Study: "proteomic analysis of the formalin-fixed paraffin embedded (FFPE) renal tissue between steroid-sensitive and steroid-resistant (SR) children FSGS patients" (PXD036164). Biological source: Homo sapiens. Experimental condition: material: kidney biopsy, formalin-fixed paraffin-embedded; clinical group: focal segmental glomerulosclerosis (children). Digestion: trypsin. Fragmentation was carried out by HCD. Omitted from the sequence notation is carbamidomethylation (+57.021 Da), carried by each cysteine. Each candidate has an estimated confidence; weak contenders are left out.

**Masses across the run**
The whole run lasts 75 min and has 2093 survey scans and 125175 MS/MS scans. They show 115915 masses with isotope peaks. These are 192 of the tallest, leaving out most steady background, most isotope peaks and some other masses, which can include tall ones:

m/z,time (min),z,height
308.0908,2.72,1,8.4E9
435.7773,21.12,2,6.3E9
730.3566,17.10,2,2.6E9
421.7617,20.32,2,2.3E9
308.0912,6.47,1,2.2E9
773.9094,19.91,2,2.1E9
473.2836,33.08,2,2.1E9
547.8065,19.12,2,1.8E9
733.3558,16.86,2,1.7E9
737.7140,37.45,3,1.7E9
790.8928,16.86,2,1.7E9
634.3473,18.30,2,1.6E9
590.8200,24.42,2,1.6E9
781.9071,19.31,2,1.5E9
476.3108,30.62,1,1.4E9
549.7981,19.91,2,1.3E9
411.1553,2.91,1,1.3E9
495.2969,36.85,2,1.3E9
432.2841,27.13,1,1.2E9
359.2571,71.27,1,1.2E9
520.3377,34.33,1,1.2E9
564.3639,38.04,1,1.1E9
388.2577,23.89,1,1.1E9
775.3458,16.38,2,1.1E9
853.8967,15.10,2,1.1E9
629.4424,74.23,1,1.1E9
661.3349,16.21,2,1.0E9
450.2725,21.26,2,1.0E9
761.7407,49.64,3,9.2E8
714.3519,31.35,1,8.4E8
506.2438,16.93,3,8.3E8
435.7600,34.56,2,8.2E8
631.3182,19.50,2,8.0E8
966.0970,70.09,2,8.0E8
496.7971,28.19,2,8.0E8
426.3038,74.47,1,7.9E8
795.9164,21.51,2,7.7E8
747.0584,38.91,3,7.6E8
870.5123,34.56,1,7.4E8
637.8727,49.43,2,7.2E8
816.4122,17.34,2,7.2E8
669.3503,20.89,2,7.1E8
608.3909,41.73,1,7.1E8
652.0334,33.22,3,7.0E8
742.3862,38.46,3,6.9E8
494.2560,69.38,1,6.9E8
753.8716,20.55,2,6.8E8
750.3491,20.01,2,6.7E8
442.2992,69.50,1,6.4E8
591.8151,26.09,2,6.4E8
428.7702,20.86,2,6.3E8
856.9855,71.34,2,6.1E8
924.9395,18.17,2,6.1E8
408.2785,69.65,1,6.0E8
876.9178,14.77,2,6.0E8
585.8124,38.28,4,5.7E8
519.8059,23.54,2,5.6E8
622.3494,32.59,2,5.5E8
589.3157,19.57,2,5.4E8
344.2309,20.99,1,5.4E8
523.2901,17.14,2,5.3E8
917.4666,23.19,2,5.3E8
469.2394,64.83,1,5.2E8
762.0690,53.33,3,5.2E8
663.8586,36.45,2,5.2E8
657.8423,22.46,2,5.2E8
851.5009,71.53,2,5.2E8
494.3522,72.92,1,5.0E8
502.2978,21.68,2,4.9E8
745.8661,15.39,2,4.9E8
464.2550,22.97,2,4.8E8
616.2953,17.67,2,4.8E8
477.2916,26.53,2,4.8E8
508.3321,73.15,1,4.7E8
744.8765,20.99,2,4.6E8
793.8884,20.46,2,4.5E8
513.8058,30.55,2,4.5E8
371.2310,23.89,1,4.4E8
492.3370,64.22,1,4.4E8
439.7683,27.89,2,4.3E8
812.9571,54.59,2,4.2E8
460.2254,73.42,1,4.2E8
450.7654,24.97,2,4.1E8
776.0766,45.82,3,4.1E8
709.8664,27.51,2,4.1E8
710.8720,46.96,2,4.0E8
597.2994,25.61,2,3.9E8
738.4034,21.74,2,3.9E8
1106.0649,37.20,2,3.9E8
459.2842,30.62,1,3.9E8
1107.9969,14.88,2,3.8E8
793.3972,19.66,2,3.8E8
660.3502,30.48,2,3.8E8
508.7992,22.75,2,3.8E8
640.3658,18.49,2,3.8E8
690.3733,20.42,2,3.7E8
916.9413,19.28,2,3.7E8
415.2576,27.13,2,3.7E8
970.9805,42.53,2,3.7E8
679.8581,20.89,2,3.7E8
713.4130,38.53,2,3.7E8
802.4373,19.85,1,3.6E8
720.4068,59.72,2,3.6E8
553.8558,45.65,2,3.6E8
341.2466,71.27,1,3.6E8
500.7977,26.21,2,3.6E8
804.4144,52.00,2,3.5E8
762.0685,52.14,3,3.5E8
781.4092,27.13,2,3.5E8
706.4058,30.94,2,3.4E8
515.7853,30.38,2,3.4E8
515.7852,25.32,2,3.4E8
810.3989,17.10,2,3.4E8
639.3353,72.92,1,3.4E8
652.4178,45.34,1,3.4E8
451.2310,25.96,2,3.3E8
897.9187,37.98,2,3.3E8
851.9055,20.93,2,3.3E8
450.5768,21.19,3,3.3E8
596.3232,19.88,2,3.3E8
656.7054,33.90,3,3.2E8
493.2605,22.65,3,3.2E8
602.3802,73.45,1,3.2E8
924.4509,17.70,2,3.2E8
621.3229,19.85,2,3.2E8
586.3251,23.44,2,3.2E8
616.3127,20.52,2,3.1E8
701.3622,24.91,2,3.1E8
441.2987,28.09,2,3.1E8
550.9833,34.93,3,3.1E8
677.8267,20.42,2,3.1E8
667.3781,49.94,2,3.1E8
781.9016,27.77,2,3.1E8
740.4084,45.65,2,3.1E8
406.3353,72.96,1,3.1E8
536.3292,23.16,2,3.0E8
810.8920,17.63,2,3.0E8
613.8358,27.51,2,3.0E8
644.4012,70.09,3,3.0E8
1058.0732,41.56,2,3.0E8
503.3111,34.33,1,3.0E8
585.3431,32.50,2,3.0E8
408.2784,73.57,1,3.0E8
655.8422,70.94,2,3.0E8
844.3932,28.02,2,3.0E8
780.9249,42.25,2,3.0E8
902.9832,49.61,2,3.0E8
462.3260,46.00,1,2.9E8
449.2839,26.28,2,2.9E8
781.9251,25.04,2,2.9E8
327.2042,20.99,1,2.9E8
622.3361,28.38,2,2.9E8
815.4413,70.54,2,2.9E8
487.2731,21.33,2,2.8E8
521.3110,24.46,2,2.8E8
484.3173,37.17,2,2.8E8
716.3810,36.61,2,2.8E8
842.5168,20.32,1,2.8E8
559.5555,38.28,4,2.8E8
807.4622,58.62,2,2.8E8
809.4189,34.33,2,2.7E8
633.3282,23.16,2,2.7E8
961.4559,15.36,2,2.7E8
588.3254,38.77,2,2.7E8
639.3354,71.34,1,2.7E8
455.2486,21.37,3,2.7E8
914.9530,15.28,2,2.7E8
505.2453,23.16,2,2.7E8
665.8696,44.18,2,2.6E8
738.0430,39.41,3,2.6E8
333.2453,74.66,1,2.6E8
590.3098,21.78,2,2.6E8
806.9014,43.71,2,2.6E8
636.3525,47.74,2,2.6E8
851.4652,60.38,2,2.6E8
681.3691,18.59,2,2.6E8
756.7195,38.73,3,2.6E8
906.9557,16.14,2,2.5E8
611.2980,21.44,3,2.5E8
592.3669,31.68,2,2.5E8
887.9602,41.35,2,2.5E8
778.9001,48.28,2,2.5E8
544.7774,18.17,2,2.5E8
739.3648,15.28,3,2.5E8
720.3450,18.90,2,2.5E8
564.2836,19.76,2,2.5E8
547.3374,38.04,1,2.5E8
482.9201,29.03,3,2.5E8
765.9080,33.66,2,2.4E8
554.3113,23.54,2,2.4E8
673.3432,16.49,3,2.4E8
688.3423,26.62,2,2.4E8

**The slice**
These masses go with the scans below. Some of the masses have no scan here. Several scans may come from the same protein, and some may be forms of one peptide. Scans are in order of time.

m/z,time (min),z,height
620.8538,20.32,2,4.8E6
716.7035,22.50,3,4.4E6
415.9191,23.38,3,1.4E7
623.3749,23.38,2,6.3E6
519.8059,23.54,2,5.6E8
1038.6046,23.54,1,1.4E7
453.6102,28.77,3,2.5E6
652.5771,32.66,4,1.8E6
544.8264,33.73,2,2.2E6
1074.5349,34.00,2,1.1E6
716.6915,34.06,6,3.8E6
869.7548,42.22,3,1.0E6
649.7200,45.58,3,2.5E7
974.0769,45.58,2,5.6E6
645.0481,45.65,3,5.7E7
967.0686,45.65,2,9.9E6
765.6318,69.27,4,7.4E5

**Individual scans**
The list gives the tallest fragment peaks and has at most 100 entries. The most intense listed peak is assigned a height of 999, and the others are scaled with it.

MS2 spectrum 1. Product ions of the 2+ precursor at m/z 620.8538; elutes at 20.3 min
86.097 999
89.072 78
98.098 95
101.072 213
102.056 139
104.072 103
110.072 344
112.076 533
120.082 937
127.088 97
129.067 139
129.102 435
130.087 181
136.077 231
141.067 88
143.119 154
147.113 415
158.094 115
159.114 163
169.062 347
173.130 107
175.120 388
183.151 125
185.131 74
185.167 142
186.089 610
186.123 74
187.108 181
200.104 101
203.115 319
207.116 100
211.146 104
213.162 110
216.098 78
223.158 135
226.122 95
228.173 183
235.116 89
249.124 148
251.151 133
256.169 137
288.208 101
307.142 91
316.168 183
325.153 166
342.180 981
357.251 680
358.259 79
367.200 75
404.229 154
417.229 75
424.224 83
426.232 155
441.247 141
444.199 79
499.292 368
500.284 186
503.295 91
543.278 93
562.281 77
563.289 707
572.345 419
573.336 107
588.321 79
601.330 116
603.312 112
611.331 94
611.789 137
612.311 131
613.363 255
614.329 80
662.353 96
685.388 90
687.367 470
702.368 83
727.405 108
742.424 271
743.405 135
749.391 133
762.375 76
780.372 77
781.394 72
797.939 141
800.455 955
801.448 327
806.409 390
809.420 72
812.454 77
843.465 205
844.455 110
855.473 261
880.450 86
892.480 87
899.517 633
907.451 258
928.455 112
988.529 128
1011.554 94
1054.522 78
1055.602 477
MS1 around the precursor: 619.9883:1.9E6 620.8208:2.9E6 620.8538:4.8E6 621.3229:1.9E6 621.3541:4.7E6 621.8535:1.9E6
Sequences that fit:
* GQK[Formyl]VLDSGAPIK [90%]
Source protein: ATP synthase F(1) complex subunit beta, mitochondrial (ATP5F1B, P06576)
Identified fragments:
* 86.097 = imm L/I
* 101.072 = imm Q
* 129.102 = y1-H2O
* 130.087 = y1-NH3
* 147.113 = y1
* 158.094 = a2
* 169.062 = b2-NH3
* 186.089 = b2
* 216.098 = int SGA
* 325.153 = b3-NH3
* 342.180 = b3
* 357.251 = y3
* 424.224 = b4-NH3
* 441.247 = b4
* 572.345 = y6
* 687.367 = y7
* 800.455 = y8
* 899.517 = y9
* 1055.602 = y10

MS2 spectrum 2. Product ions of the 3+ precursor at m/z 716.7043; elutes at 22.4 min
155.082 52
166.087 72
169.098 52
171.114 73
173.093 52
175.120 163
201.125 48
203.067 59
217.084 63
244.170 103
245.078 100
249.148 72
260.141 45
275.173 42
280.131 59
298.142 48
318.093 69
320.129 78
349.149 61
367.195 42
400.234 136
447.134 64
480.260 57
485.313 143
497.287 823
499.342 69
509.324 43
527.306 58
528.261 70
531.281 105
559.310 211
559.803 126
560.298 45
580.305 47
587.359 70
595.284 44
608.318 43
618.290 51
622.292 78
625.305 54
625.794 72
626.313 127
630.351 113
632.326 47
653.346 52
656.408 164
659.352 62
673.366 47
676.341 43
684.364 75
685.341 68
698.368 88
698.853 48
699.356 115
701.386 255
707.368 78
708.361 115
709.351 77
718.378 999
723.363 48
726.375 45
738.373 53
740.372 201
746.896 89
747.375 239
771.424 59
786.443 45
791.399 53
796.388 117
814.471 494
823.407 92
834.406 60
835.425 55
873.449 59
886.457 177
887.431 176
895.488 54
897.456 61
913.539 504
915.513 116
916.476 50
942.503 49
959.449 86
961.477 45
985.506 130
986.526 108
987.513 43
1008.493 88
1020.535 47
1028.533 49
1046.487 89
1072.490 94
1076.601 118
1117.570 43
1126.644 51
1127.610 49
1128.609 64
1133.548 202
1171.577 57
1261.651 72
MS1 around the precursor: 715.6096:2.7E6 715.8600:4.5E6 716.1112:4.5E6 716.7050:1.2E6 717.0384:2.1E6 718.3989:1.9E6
Sequences that fit:
* DATSK[Dimethyl]VALVYGQM[Oxidation]NEPPGAR [45%]
Source protein: ATP synthase F(1) complex subunit beta, mitochondrial (ATP5F1B, P06576), if the peptide is right
Identified fragments:
* 175.120 = y1
* 249.148 = y5++
* 400.234 = y4
* 480.260 = y5-NH3
* 497.287 = y5
* 531.281 = b5
* 608.318 = y6-H2O
* 630.351 = b6
* 684.364 = b7-NH3
* 701.386 = b7
* 740.372 = y7
* 814.471 = b8
* 823.407 = y8-CH4SO
* 913.539 = b9
* 1008.493 = y10-CH4SO
* 1072.490 = y10
* 1076.601 = b10

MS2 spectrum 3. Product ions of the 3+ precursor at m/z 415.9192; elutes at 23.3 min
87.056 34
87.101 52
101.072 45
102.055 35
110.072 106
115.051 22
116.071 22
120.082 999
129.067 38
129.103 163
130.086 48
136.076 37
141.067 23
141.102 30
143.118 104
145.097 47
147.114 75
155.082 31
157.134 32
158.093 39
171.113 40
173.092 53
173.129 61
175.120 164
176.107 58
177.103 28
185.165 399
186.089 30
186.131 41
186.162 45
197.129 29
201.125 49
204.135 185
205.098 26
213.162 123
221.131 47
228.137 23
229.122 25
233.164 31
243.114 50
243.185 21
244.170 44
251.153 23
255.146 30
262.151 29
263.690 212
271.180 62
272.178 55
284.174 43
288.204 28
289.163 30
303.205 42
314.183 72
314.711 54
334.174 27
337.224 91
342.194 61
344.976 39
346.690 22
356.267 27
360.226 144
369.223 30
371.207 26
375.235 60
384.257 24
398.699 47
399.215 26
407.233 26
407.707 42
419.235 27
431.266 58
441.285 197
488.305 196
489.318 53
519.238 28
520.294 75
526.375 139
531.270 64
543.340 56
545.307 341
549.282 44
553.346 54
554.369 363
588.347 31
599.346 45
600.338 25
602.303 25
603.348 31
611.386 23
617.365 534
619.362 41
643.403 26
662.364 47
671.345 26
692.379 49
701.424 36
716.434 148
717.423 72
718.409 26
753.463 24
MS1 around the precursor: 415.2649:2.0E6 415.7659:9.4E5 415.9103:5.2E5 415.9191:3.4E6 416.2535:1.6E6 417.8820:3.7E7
Sequences that fit:
* GGK[Dimethyl]IGLFGGAGVGK [90%]
Source protein: ATP synthase F(1) complex subunit beta, mitochondrial (ATP5F1B, P06576)
Identified fragments:
* 87.056 = a2
* 115.051 = b2
* 120.082 = imm F
* 129.103 = y1-H2O
* 130.086 = y1-NH3
* 147.114 = y1
* 186.089 = int GGA
* 204.135 = y2
* 228.137 = int AGV
* 243.185 = a3
* 271.180 = b3
* 303.205 = y3
* 346.690 = y8++
* 360.226 = y4
* 431.266 = y5
* 441.285 = b5
* 526.375 = a6
* 545.307 = y7
* 554.369 = b6
* 692.379 = y8

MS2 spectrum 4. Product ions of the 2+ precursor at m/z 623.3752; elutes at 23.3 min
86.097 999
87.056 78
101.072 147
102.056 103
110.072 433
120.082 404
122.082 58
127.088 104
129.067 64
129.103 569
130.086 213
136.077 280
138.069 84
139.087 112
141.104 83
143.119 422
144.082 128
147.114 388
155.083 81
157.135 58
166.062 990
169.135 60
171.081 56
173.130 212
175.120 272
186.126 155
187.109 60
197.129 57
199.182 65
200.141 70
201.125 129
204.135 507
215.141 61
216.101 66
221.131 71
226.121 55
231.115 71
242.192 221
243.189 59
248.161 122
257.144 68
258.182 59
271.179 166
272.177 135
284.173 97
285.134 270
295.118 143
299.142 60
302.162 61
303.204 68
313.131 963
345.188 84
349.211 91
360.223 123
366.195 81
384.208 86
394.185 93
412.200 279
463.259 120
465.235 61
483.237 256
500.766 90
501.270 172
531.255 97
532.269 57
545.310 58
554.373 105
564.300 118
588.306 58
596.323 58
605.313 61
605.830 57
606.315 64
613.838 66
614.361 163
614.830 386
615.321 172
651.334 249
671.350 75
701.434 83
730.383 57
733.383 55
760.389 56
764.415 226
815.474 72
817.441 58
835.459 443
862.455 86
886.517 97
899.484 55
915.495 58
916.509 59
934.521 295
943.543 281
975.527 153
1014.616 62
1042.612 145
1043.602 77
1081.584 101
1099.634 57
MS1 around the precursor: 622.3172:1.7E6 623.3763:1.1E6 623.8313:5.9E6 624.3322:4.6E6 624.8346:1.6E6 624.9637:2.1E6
The same neutral mass as scan 3, at another charge and at about the same time. The peaks in common include that scan's b3, b6, y1, y2, y3, y4 and y7.
Sequences that fit:
* GGK[Dimethyl]IGLFGGAGVGK [85%]
Source protein: ATP synthase F(1) complex subunit beta, mitochondrial (ATP5F1B, P06576)
Identified fragments:
* 86.097 = imm L/I
* 87.056 = a2
* 120.082 = imm F
* 129.103 = y1-H2O
* 130.086 = y1-NH3
* 147.114 = y1
* 186.126 = y2-H2O
* 187.109 = y2-NH3
* 204.135 = y2
* 271.179 = b3
* 303.204 = y3
* 360.223 = y4
* 545.310 = y7
* 554.373 = b6
* 614.361 = parent-H2O++
* 701.434 = b7
* 815.474 = b9
* 886.517 = b10
* 943.543 = b11
* 1014.616 = a12
* 1042.612 = b12
* 1099.634 = b13

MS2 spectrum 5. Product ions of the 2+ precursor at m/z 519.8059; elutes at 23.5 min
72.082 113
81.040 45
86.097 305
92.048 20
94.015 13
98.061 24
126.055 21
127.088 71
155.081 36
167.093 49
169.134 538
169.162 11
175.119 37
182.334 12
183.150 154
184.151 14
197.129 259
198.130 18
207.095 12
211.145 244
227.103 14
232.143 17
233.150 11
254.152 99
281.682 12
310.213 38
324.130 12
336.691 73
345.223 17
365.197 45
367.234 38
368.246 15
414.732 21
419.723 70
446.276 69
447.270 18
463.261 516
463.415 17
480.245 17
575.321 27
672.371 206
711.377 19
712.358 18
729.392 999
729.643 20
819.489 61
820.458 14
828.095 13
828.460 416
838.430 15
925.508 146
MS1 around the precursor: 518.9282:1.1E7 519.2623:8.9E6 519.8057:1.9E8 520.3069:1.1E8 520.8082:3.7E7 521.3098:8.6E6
Sequences that fit:
* IPVGPETLGR [99%]
Source protein: ATP synthase F(1) complex subunit beta, mitochondrial (ATP5F1B, P06576)
Identified fragments:
* 72.082 = imm V
* 86.097 = imm L/I
* 127.088 = int GP-CO
* 155.081 = int GP
* 169.134 = int PV-CO
* 175.119 = y1
* 183.150 = a2
* 197.129 = int PV
* 211.145 = b2
* 227.103 = int PE
* 232.143 = y2
* 254.152 = int PVG
* 310.213 = b3
* 336.691 = y6++
* 345.223 = y3
* 365.197 = y7++
* 367.234 = b4
* 414.732 = y8++
* 446.276 = y4
* 463.261 = y9++
* 480.245 = int PVGPE
* 575.321 = y5
* 672.371 = y6
* 711.377 = y7-H2O
* 712.358 = y7-NH3
* 729.392 = y7
* 828.460 = y8
* 925.508 = y9

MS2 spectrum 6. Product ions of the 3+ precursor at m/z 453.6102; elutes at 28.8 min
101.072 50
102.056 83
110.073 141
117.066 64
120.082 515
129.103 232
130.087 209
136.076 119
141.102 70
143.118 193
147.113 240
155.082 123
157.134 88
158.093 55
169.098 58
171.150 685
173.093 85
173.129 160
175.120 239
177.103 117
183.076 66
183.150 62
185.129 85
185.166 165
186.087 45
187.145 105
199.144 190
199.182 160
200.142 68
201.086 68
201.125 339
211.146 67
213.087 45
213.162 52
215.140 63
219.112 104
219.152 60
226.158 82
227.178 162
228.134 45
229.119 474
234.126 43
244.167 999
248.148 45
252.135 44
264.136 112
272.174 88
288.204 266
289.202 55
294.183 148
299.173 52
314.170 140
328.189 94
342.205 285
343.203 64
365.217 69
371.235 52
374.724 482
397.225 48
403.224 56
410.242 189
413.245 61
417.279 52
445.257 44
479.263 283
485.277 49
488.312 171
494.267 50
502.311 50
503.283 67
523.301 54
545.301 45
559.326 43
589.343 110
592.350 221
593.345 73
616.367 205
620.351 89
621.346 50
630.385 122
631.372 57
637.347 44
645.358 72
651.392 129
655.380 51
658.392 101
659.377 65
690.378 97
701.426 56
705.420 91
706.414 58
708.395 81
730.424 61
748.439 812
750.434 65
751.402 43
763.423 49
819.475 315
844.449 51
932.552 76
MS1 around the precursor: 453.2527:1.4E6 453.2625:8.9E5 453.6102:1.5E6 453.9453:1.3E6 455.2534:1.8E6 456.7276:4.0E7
Sequences that fit:
* VVDLLAPYAK[Dimethyl]GGK [85%]
Source protein: ATP synthase F(1) complex subunit beta, mitochondrial (ATP5F1B, P06576)
Identified fragments:
* 129.103 = y1-H2O
* 130.087 = y1-NH3
* 136.076 = imm Y
* 147.113 = y1
* 171.150 = a2
* 199.144 = b2
* 314.170 = b3
* 328.189 = int VDL
* 342.205 = int DLL
* 374.724 = y7++
* 410.242 = y8++
* 417.279 = y4
* 488.312 = y5
* 651.392 = y6
* 748.439 = y7
* 819.475 = y8
* 932.552 = y9

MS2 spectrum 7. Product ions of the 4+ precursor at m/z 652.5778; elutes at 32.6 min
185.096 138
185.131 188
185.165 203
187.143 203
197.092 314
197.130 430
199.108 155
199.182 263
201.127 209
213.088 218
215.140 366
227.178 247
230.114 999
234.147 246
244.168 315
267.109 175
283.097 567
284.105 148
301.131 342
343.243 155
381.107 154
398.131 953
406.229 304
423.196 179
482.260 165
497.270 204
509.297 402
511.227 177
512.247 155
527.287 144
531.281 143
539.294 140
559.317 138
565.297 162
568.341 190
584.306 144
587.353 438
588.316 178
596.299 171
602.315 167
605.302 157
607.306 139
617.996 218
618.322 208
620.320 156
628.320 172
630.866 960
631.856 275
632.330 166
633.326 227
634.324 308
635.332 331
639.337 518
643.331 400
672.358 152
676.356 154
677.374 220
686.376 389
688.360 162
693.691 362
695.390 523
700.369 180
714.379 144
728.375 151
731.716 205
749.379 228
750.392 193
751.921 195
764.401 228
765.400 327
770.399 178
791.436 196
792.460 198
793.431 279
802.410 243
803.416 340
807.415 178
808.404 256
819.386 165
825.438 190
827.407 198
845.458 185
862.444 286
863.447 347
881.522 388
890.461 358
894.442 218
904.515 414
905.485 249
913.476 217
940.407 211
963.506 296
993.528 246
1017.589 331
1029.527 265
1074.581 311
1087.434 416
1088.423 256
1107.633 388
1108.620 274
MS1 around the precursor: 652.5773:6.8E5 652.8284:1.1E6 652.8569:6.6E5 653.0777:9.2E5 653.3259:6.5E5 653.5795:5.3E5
Sequences that fit:
* EGNDLYHEM[Oxidation]IESGVINLK[Dimethyl]DATSK [80%]
Source protein: ATP synthase F(1) complex subunit beta, mitochondrial (ATP5F1B, P06576), if the peptide is right
Identified fragments:
* 234.147 = y2
* 398.131 = b4-H2O
* 406.229 = y4
* 509.297 = y9++
* 511.227 = b5-H2O
* 587.353 = y11++
* 630.866 = y12++
* 639.337 = y17+++
* 677.374 = y6
* 686.376 = y13-H2O++
* 693.691 = y18+++
* 695.390 = y13++
* 751.921 = y14++
* 825.438 = y15++
* 904.515 = y8
* 1017.589 = y9
* 1087.434 = b9-H2O
* 1088.423 = b9-NH3

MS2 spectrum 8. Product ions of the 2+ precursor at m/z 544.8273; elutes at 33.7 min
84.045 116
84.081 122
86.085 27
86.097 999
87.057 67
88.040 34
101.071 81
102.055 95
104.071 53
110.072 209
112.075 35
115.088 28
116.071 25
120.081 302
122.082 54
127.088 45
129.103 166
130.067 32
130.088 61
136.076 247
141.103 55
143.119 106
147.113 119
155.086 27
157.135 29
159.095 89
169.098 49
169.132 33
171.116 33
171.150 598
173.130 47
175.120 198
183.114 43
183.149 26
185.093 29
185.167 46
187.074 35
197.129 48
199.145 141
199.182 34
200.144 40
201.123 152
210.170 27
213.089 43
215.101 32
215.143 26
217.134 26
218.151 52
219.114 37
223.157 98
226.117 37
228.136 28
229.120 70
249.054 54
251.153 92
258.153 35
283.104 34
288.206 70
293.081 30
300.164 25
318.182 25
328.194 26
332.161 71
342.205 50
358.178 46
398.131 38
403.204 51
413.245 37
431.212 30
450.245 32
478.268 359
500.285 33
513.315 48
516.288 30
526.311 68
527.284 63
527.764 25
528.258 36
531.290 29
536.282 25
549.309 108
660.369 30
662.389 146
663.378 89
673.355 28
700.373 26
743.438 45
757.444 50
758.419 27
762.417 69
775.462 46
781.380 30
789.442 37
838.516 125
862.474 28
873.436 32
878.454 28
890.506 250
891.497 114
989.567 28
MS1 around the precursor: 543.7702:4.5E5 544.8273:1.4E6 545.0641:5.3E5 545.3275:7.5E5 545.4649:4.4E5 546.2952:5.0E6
Against scan 6, this peptide measures about 270.17 Da lighter. Recurring here: scan 6's b2 and y1. Moved by the same mass: scan 6's y7 to 478.268 (y4 here), y8 to 549.309 (y5 here), y9 to 662.389 (y6 here).
Sequences that fit:
* VVDLLAPYAK [99%]
Source protein: ATP synthase F(1) complex subunit beta, mitochondrial (ATP5F1B, P06576)
Identified fragments:
* 84.081 = imm K-NH3
* 86.097 = imm L/I
* 88.040 = imm D
* 129.103 = y1-H2O
* 130.088 = y1-NH3
* 136.076 = imm Y
* 141.103 = int AP-CO
* 147.113 = y1
* 169.098 = int AP
* 171.150 = a2
* 199.145 = b2
* 201.123 = y2-NH3
* 215.101 = int VD
* 218.151 = y2
* 229.120 = int DL
* 332.161 = int APY
* 342.205 = int DLL
* 413.245 = int DLLA
* 478.268 = y4
* 549.309 = y5
* 662.389 = y6
* 775.462 = y7
* 890.506 = y8
* 989.567 = y9

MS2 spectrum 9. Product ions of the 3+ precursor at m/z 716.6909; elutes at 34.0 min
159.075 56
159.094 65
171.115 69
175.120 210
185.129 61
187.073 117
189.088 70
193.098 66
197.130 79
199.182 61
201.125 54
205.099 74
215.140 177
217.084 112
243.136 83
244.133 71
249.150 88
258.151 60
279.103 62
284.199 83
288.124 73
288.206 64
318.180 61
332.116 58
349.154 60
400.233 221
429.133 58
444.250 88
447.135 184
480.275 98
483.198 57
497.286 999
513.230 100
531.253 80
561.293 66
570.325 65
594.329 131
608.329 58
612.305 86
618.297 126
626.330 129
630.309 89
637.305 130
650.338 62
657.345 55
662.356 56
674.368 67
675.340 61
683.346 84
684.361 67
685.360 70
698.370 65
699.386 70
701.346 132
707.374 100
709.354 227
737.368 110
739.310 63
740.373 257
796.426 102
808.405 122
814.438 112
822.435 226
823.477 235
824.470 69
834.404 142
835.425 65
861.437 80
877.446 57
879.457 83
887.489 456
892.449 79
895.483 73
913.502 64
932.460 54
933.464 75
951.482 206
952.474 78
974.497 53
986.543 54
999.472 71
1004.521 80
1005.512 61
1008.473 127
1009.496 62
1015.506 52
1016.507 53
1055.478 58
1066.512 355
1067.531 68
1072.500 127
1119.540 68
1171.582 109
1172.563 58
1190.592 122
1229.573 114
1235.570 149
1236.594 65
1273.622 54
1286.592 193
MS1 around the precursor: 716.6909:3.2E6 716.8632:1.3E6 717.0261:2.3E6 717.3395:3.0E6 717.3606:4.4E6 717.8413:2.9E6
Sequences that fit:
* DATSK[Formyl]VALVYGQM[Oxidation]NEPPGAR [85%]
Source protein: ATP synthase F(1) complex subunit beta, mitochondrial (ATP5F1B, P06576)
Identified fragments:
* 159.075 = a2
* 175.120 = y1
* 187.073 = b2
* 249.150 = y5++
* 284.199 = int VAL
* 288.124 = b3
* 349.154 = int YGQ
* 400.233 = y4
* 444.250 = int TSK[Formyl]V
* 497.286 = y5
* 513.230 = b5-H2O
* 531.253 = b5
* 608.329 = y6-H2O
* 612.305 = b6-H2O
* 626.330 = y6
* 630.309 = b6
* 683.346 = b7-H2O
* 701.346 = b7
* 740.373 = y7
* 796.426 = b8-H2O
* 814.438 = b8
* 895.483 = b9-H2O
* 913.502 = b9
* 1055.478 = y10-NH3
* 1072.500 = y10
* 1235.570 = y11

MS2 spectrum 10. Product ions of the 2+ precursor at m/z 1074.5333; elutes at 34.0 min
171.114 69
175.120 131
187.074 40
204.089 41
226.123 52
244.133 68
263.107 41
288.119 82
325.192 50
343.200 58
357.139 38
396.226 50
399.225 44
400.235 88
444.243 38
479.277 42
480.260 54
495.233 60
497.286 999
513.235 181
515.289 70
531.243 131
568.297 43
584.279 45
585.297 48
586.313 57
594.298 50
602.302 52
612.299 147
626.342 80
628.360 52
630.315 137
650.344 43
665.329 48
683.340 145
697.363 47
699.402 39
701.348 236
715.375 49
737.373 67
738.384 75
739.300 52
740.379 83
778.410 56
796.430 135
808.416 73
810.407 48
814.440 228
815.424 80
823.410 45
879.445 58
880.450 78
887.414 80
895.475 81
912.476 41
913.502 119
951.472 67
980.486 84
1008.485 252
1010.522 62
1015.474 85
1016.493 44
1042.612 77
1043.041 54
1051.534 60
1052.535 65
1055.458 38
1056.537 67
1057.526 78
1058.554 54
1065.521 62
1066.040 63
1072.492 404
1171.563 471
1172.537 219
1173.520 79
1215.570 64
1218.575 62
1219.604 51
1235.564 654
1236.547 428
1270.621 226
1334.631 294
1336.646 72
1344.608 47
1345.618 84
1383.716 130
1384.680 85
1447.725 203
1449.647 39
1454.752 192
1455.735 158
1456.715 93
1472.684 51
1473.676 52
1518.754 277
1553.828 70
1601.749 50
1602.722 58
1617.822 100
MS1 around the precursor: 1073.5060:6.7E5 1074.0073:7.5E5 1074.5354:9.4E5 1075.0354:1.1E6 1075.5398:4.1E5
Same neutral mass as scan 9, at another charge and at about the same time. The peaks in common include scan 9's b9, y1, y4, y5, y6, y7, y10 and y11.
Sequences that fit:
* DATSK[Formyl]VALVYGQM[Oxidation]NEPPGAR [90%]
Source protein: ATP synthase F(1) complex subunit beta, mitochondrial (ATP5F1B, P06576)
Identified fragments:
* 171.114 = int VA
* 175.120 = y1
* 187.074 = b2
* 226.123 = int PGA
* 244.133 = int SK[Formyl]
* 288.119 = b3
* 325.192 = int SK[Formyl]V-H2O
* 343.200 = int SK[Formyl]V
* 357.139 = b4-H2O
* 400.235 = y4
* 480.260 = y5-NH3
* 497.286 = y5
* 513.235 = b5-H2O
* 531.243 = b5
* 612.299 = b6-H2O
* 626.342 = y6
* 630.315 = b6
* 683.340 = b7-H2O
* 701.348 = b7
* 740.379 = y7
* 796.430 = b8-H2O
* 814.440 = b8
* 823.410 = y8-CH4SO
* 887.414 = y8
* 913.502 = b9
* 951.472 = y9-CH4SO
* 1015.474 = y9
* 1055.458 = y10-NH3
* 1058.554 = b10-H2O
* 1065.521 = parent-H2O++
* 1066.040 = parent-NH3++
* 1072.492 = y10
* 1171.563 = y11-CH4SO
* 1235.564 = y11
* 1334.631 = y12
* 1383.716 = y13-CH4SO
* 1447.725 = y13
* 1454.752 = y14-CH4SO
* 1518.754 = y14
* 1553.828 = y15-CH4SO
* 1617.822 = y15

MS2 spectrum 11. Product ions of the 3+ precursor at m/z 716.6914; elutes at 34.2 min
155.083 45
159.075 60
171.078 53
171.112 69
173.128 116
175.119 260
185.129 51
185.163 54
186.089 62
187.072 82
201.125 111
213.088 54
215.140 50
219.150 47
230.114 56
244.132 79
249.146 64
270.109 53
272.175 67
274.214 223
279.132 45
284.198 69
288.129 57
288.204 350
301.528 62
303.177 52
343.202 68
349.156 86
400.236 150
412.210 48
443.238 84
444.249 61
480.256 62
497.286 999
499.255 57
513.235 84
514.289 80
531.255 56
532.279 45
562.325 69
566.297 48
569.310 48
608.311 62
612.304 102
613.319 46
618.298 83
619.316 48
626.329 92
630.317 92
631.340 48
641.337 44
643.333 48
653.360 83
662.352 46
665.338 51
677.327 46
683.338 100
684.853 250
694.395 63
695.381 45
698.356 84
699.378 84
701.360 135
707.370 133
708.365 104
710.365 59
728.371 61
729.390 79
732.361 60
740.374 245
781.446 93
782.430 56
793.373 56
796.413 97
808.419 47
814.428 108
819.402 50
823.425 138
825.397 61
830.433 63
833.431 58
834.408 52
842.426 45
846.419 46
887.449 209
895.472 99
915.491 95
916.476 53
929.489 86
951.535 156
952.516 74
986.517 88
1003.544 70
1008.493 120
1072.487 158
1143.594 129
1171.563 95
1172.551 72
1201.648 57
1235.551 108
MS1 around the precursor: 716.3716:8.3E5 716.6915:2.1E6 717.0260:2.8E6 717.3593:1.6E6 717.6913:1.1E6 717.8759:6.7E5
Same neutral mass as scan 10, at another charge and at about the same time. Recurring here: scan 10's b8, y1, y4, y5, y6, y7, y10 and y11.
Sequences that fit:
* DATSK[Formyl]VALVYGQM[Oxidation]NEPPGAR [90%]
Source protein: ATP synthase F(1) complex subunit beta, mitochondrial (ATP5F1B, P06576)
Identified fragments:
* 159.075 = a2
* 175.119 = y1
* 187.072 = b2
* 249.146 = y5++
* 270.109 = b3-H2O
* 284.198 = int VAL
* 303.177 = y3
* 343.202 = int SK[Formyl]V
* 400.236 = y4
* 444.249 = int TSK[Formyl]V
* 480.256 = y5-NH3
* 497.286 = y5
* 513.235 = b5-H2O
* 608.311 = y6-H2O
* 612.304 = b6-H2O
* 626.329 = y6
* 630.317 = b6
* 683.338 = b7-H2O
* 701.360 = b7
* 740.374 = y7
* 796.413 = b8-H2O
* 814.428 = b8
* 887.449 = y16++
* 1008.493 = y19-NH3++
* 1072.487 = y10
* 1235.551 = y11

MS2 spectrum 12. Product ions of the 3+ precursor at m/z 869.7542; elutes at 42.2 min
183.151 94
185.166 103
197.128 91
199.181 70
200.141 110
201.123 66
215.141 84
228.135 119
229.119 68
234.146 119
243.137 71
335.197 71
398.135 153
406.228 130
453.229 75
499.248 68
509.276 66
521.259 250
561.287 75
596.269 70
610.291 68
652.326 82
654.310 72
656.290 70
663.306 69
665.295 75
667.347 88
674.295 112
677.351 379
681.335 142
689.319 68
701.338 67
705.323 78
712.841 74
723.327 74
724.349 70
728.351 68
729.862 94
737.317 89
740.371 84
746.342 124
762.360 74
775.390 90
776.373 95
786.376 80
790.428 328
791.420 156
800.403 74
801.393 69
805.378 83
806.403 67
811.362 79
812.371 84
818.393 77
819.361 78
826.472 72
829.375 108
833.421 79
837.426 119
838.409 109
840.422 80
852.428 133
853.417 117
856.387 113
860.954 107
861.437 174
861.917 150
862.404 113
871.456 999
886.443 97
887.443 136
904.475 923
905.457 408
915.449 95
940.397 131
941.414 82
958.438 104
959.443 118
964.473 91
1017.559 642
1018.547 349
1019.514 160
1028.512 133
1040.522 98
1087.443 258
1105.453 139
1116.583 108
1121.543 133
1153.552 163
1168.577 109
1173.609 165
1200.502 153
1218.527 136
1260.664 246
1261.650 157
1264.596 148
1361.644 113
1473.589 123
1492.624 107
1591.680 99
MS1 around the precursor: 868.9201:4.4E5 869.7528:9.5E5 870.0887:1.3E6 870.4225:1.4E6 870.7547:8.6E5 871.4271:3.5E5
Sequences that fit:
* EGNDLYHEM[Oxidation]IESGVINLK[Formyl]DATSK [40%]
Source protein: ATP synthase F(1) complex subunit beta, mitochondrial (ATP5F1B, P06576), if the peptide is right
Identified fragments:
* 234.146 = y2
* 335.197 = y3
* 398.135 = b4-H2O
* 406.228 = y4
* 509.276 = y9++
* 521.259 = y5
* 677.351 = y6
* 790.428 = y7
* 887.443 = y8-NH3
* 904.475 = y8
* 940.397 = b8-H2O
* 1017.559 = y9
* 1200.502 = b10-H2O
* 1218.527 = b10
* 1260.664 = y12
* 1473.589 = b13-H2O

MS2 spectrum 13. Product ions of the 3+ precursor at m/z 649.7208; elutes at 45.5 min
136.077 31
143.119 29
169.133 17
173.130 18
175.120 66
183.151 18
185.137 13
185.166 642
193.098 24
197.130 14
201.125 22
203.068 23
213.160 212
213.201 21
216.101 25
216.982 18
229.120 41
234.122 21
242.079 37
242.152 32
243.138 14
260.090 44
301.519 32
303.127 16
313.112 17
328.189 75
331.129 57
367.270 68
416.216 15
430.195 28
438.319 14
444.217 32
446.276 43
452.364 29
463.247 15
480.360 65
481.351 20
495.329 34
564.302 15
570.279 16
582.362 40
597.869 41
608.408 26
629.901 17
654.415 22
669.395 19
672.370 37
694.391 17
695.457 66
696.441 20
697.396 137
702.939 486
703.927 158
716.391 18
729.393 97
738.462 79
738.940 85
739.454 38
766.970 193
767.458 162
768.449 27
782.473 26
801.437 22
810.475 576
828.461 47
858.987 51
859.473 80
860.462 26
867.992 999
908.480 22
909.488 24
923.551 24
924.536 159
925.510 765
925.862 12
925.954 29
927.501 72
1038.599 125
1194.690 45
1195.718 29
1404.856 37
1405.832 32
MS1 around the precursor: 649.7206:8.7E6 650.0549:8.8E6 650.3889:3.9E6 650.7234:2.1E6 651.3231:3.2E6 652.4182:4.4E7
Compared with scan 5, the neutral mass is about 908.54 Da heavier. Shared peaks include that scan's y1, y4, y6, y7, y8 and y9.
Sequences that fit:
* VLDSGAPIK[Dimethyl]IPVGPETLGR [90%]
Source protein: ATP synthase F(1) complex subunit beta, mitochondrial (ATP5F1B, P06576)
Identified fragments:
* 169.133 = int PV-CO
* 175.120 = y1
* 185.166 = a2
* 197.130 = int PV
* 201.125 = int LD-CO
* 203.068 = int DS
* 213.160 = b2
* 216.101 = int SGA
* 229.120 = int LD
* 242.079 = int DSG-H2O
* 260.090 = int DSG
* 328.189 = b3
* 331.129 = int DSGA
* 367.270 = int PIK[Dimethyl]
* 446.276 = y4
* 480.360 = int PIK[Dimethyl]I
* 597.869 = y11++
* 654.415 = y12++
* 672.370 = y6
* 702.939 = y13++
* 729.393 = y7
* 738.462 = y14++
* 766.970 = y15++
* 810.475 = y16++
* 828.461 = y8
* 858.987 = y17-H2O++
* 859.473 = y17-NH3++
* 867.992 = y17++
* 908.480 = y9-NH3
* 909.488 = y9-NH3 isotope
* 924.536 = y18++
* 925.510 = y9
* 1038.599 = y10
* 1404.856 = y13

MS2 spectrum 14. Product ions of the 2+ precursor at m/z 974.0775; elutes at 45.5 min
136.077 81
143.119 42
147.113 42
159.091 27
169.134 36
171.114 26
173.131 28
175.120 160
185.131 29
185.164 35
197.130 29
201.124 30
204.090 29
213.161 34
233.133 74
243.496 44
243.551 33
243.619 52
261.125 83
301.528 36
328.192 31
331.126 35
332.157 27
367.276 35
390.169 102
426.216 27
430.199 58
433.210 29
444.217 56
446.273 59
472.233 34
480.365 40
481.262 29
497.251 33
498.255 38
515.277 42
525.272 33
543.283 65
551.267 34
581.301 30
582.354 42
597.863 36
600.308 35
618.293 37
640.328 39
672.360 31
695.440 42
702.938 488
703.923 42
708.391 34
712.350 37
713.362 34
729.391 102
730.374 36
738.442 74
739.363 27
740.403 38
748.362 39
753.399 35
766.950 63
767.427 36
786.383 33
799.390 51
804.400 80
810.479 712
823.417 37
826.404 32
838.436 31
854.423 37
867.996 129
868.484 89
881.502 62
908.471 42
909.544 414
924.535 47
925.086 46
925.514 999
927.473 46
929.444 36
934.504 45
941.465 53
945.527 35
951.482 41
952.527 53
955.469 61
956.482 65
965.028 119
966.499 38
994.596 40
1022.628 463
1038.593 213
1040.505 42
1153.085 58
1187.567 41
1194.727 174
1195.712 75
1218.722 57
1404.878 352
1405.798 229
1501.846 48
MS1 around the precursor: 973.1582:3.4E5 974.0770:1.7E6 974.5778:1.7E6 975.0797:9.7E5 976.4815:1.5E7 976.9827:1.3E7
The same neutral mass as scan 13, in a different charge state and at about the same time. Recurring here: scan 13's y9, y10, y11++, y13, y13++, y16++, y17++ and y18++.
Sequences that fit:
* VLDSGAPIK[Dimethyl]IPVGPETLGR [90%]
Source protein: ATP synthase F(1) complex subunit beta, mitochondrial (ATP5F1B, P06576)
Identified fragments:
* 143.119 = int LG-CO
* 169.134 = int PV-CO
* 171.114 = int LG
* 175.120 = y1
* 185.164 = a2
* 197.130 = int PV
* 213.161 = b2
* 328.192 = b3
* 331.126 = int DSGA
* 446.273 = y4
* 472.233 = b5
* 498.255 = int PETLG
* 525.272 = b6-H2O
* 543.283 = b6
* 597.863 = y11++
* 640.328 = b7
* 672.360 = y6
* 702.938 = y13++
* 712.350 = y7-NH3
* 729.391 = y7
* 738.442 = y14++
* 766.950 = y15++
* 810.479 = y16++
* 867.996 = y17++
* 908.471 = y9-NH3
* 909.544 = b9
* 924.535 = y18++
* 925.514 = y9
* 1022.628 = b10
* 1038.593 = y10
* 1194.727 = y11
* 1218.722 = b12
* 1404.878 = y13
* 1501.846 = b15

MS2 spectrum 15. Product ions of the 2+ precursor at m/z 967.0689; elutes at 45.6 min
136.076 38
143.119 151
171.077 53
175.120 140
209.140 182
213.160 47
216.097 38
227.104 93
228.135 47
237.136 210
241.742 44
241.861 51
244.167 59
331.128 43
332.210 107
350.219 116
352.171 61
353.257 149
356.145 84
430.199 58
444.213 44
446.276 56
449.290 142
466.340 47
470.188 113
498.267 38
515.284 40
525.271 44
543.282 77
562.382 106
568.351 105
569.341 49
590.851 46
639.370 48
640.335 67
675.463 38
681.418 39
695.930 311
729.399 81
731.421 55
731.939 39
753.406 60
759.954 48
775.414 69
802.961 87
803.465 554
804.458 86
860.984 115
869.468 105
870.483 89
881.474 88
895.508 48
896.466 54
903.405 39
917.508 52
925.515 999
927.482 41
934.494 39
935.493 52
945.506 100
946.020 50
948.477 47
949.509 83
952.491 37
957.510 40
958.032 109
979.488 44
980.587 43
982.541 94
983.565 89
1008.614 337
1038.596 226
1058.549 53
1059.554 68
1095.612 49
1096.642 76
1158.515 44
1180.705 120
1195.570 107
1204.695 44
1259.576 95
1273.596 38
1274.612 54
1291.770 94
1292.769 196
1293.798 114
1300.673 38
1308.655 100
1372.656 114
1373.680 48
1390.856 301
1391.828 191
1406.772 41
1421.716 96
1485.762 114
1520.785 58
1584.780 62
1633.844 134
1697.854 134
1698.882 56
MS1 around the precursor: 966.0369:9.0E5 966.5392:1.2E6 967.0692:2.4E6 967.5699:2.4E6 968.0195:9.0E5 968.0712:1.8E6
Compared with scan 14, this peptide measures about 14.02 Da lighter. Shared peaks include scan 14's b2, b6, b7, y1, y4, y7, y9 and y10. Moved by the same mass, divided by the ion's charge: that scan's b9 to 895.508, b10 to 1008.614, y11 to 1180.705, y11++ to 590.851, y13 to 1390.856.
Sequences that fit:
* VLDSGAPIK[Methyl]IPVGPETLGR [90%]
Source protein: ATP synthase F(1) complex subunit beta, mitochondrial (ATP5F1B, P06576)
Identified fragments:
* 175.120 = y1
* 213.160 = b2
* 216.097 = int SGA
* 331.128 = int DSGA
* 353.257 = int PIK[Methyl]
* 446.276 = y4
* 466.340 = int PIK[Methyl]I
* 515.284 = a6
* 525.271 = b6-H2O
* 543.282 = b6
* 590.851 = y11++
* 640.335 = b7
* 695.930 = y13++
* 729.399 = y7
* 753.406 = b8
* 759.954 = y15++
* 803.465 = y16++
* 860.984 = y17++
* 895.508 = b9
* 917.508 = y18++
* 925.515 = y9
* 1008.614 = b10
* 1038.596 = y10
* 1180.705 = y11
* 1293.798 = y12
* 1390.856 = y13

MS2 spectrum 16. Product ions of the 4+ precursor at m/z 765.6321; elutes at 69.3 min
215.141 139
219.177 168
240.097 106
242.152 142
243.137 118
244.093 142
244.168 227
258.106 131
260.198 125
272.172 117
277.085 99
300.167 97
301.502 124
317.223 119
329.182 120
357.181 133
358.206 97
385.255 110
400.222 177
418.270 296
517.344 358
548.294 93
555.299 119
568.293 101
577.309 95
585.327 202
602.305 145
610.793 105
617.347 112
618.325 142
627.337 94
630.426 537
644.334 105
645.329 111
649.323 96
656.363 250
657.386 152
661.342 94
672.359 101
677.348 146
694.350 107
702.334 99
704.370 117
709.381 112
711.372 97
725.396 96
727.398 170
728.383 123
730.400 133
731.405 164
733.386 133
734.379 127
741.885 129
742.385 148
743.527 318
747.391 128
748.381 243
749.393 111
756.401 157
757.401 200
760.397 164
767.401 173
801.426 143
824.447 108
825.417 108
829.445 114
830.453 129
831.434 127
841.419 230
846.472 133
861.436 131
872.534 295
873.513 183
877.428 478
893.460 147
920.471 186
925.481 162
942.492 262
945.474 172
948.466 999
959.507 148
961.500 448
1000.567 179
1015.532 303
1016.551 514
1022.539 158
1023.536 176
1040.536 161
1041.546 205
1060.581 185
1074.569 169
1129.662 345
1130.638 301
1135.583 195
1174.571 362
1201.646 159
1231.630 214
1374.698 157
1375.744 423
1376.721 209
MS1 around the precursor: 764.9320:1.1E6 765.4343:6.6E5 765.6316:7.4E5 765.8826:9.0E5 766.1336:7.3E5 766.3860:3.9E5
Sequences that fit:
* [Gln->pyro-Glu]-QFAPIHAEAPEFM[Oxidation]EM[Oxidation]SVEQEILVTGIK [90%]
Source protein: ATP synthase F(1) complex subunit beta, mitochondrial (ATP5F1B, P06576)
Identified fragments:
* 260.198 = y2
* 317.223 = y3
* 357.181 = int VEQ
* 418.270 = y4
* 517.344 = y5
* 630.426 = y6
* 677.348 = b6
* 748.381 = b7
* 861.436 = y15-NH3++
* 877.428 = b8
* 920.471 = a9
* 948.466 = b9
* 1129.662 = y10
* 1174.571 = b11

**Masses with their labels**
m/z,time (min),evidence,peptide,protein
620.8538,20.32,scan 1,GQK[Formyl]VLDSGAPIK,ATP5F1B
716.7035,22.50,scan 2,DATSK[Dimethyl]VALVYGQM[Oxidation]NEPPGAR (only a guess),"ATP5F1B, if the peptide is right"
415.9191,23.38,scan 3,GGK[Dimethyl]IGLFGGAGVGK,ATP5F1B
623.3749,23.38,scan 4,GGK[Dimethyl]IGLFGGAGVGK,ATP5F1B
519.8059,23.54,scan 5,IPVGPETLGR,ATP5F1B
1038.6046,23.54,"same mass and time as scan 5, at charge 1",IPVGPETLGR,ATP5F1B
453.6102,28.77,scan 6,VVDLLAPYAK[Dimethyl]GGK,ATP5F1B
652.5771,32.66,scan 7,EGNDLYHEM[Oxidation]IESGVINLK[Dimethyl]DATSK (uncertain),"ATP5F1B, if the peptide is right"
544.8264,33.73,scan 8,VVDLLAPYAK,ATP5F1B
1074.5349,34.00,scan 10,DATSK[Formyl]VALVYGQM[Oxidation]NEPPGAR,ATP5F1B
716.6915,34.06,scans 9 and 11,DATSK[Formyl]VALVYGQM[Oxidation]NEPPGAR,ATP5F1B
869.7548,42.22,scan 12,EGNDLYHEM[Oxidation]IESGVINLK[Formyl]DATSK (only a guess),"ATP5F1B, if the peptide is right"
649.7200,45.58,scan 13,VLDSGAPIK[Dimethyl]IPVGPETLGR,ATP5F1B
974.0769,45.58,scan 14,VLDSGAPIK[Dimethyl]IPVGPETLGR,ATP5F1B
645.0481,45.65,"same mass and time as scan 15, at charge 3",VLDSGAPIK[Methyl]IPVGPETLGR,ATP5F1B
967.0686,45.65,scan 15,VLDSGAPIK[Methyl]IPVGPETLGR,ATP5F1B
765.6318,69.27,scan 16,[Gln->pyro-Glu]-QFAPIHAEAPEFM[Oxidation]EM[Oxidation]SVEQEILVTGIK,ATP5F1B

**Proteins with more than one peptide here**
- Scans 1, 3, 4, 5, 6, 8, 9, 10, 11, 13, 14, 15 and 16: 8 peptides of ATP synthase F(1) complex subunit beta, mitochondrial (ATP5F1B, P06576). These scans cover residues 122-143, 162-212 and 260-279 of its 529 residues. Scans 2, 7 and 12 may belong here too.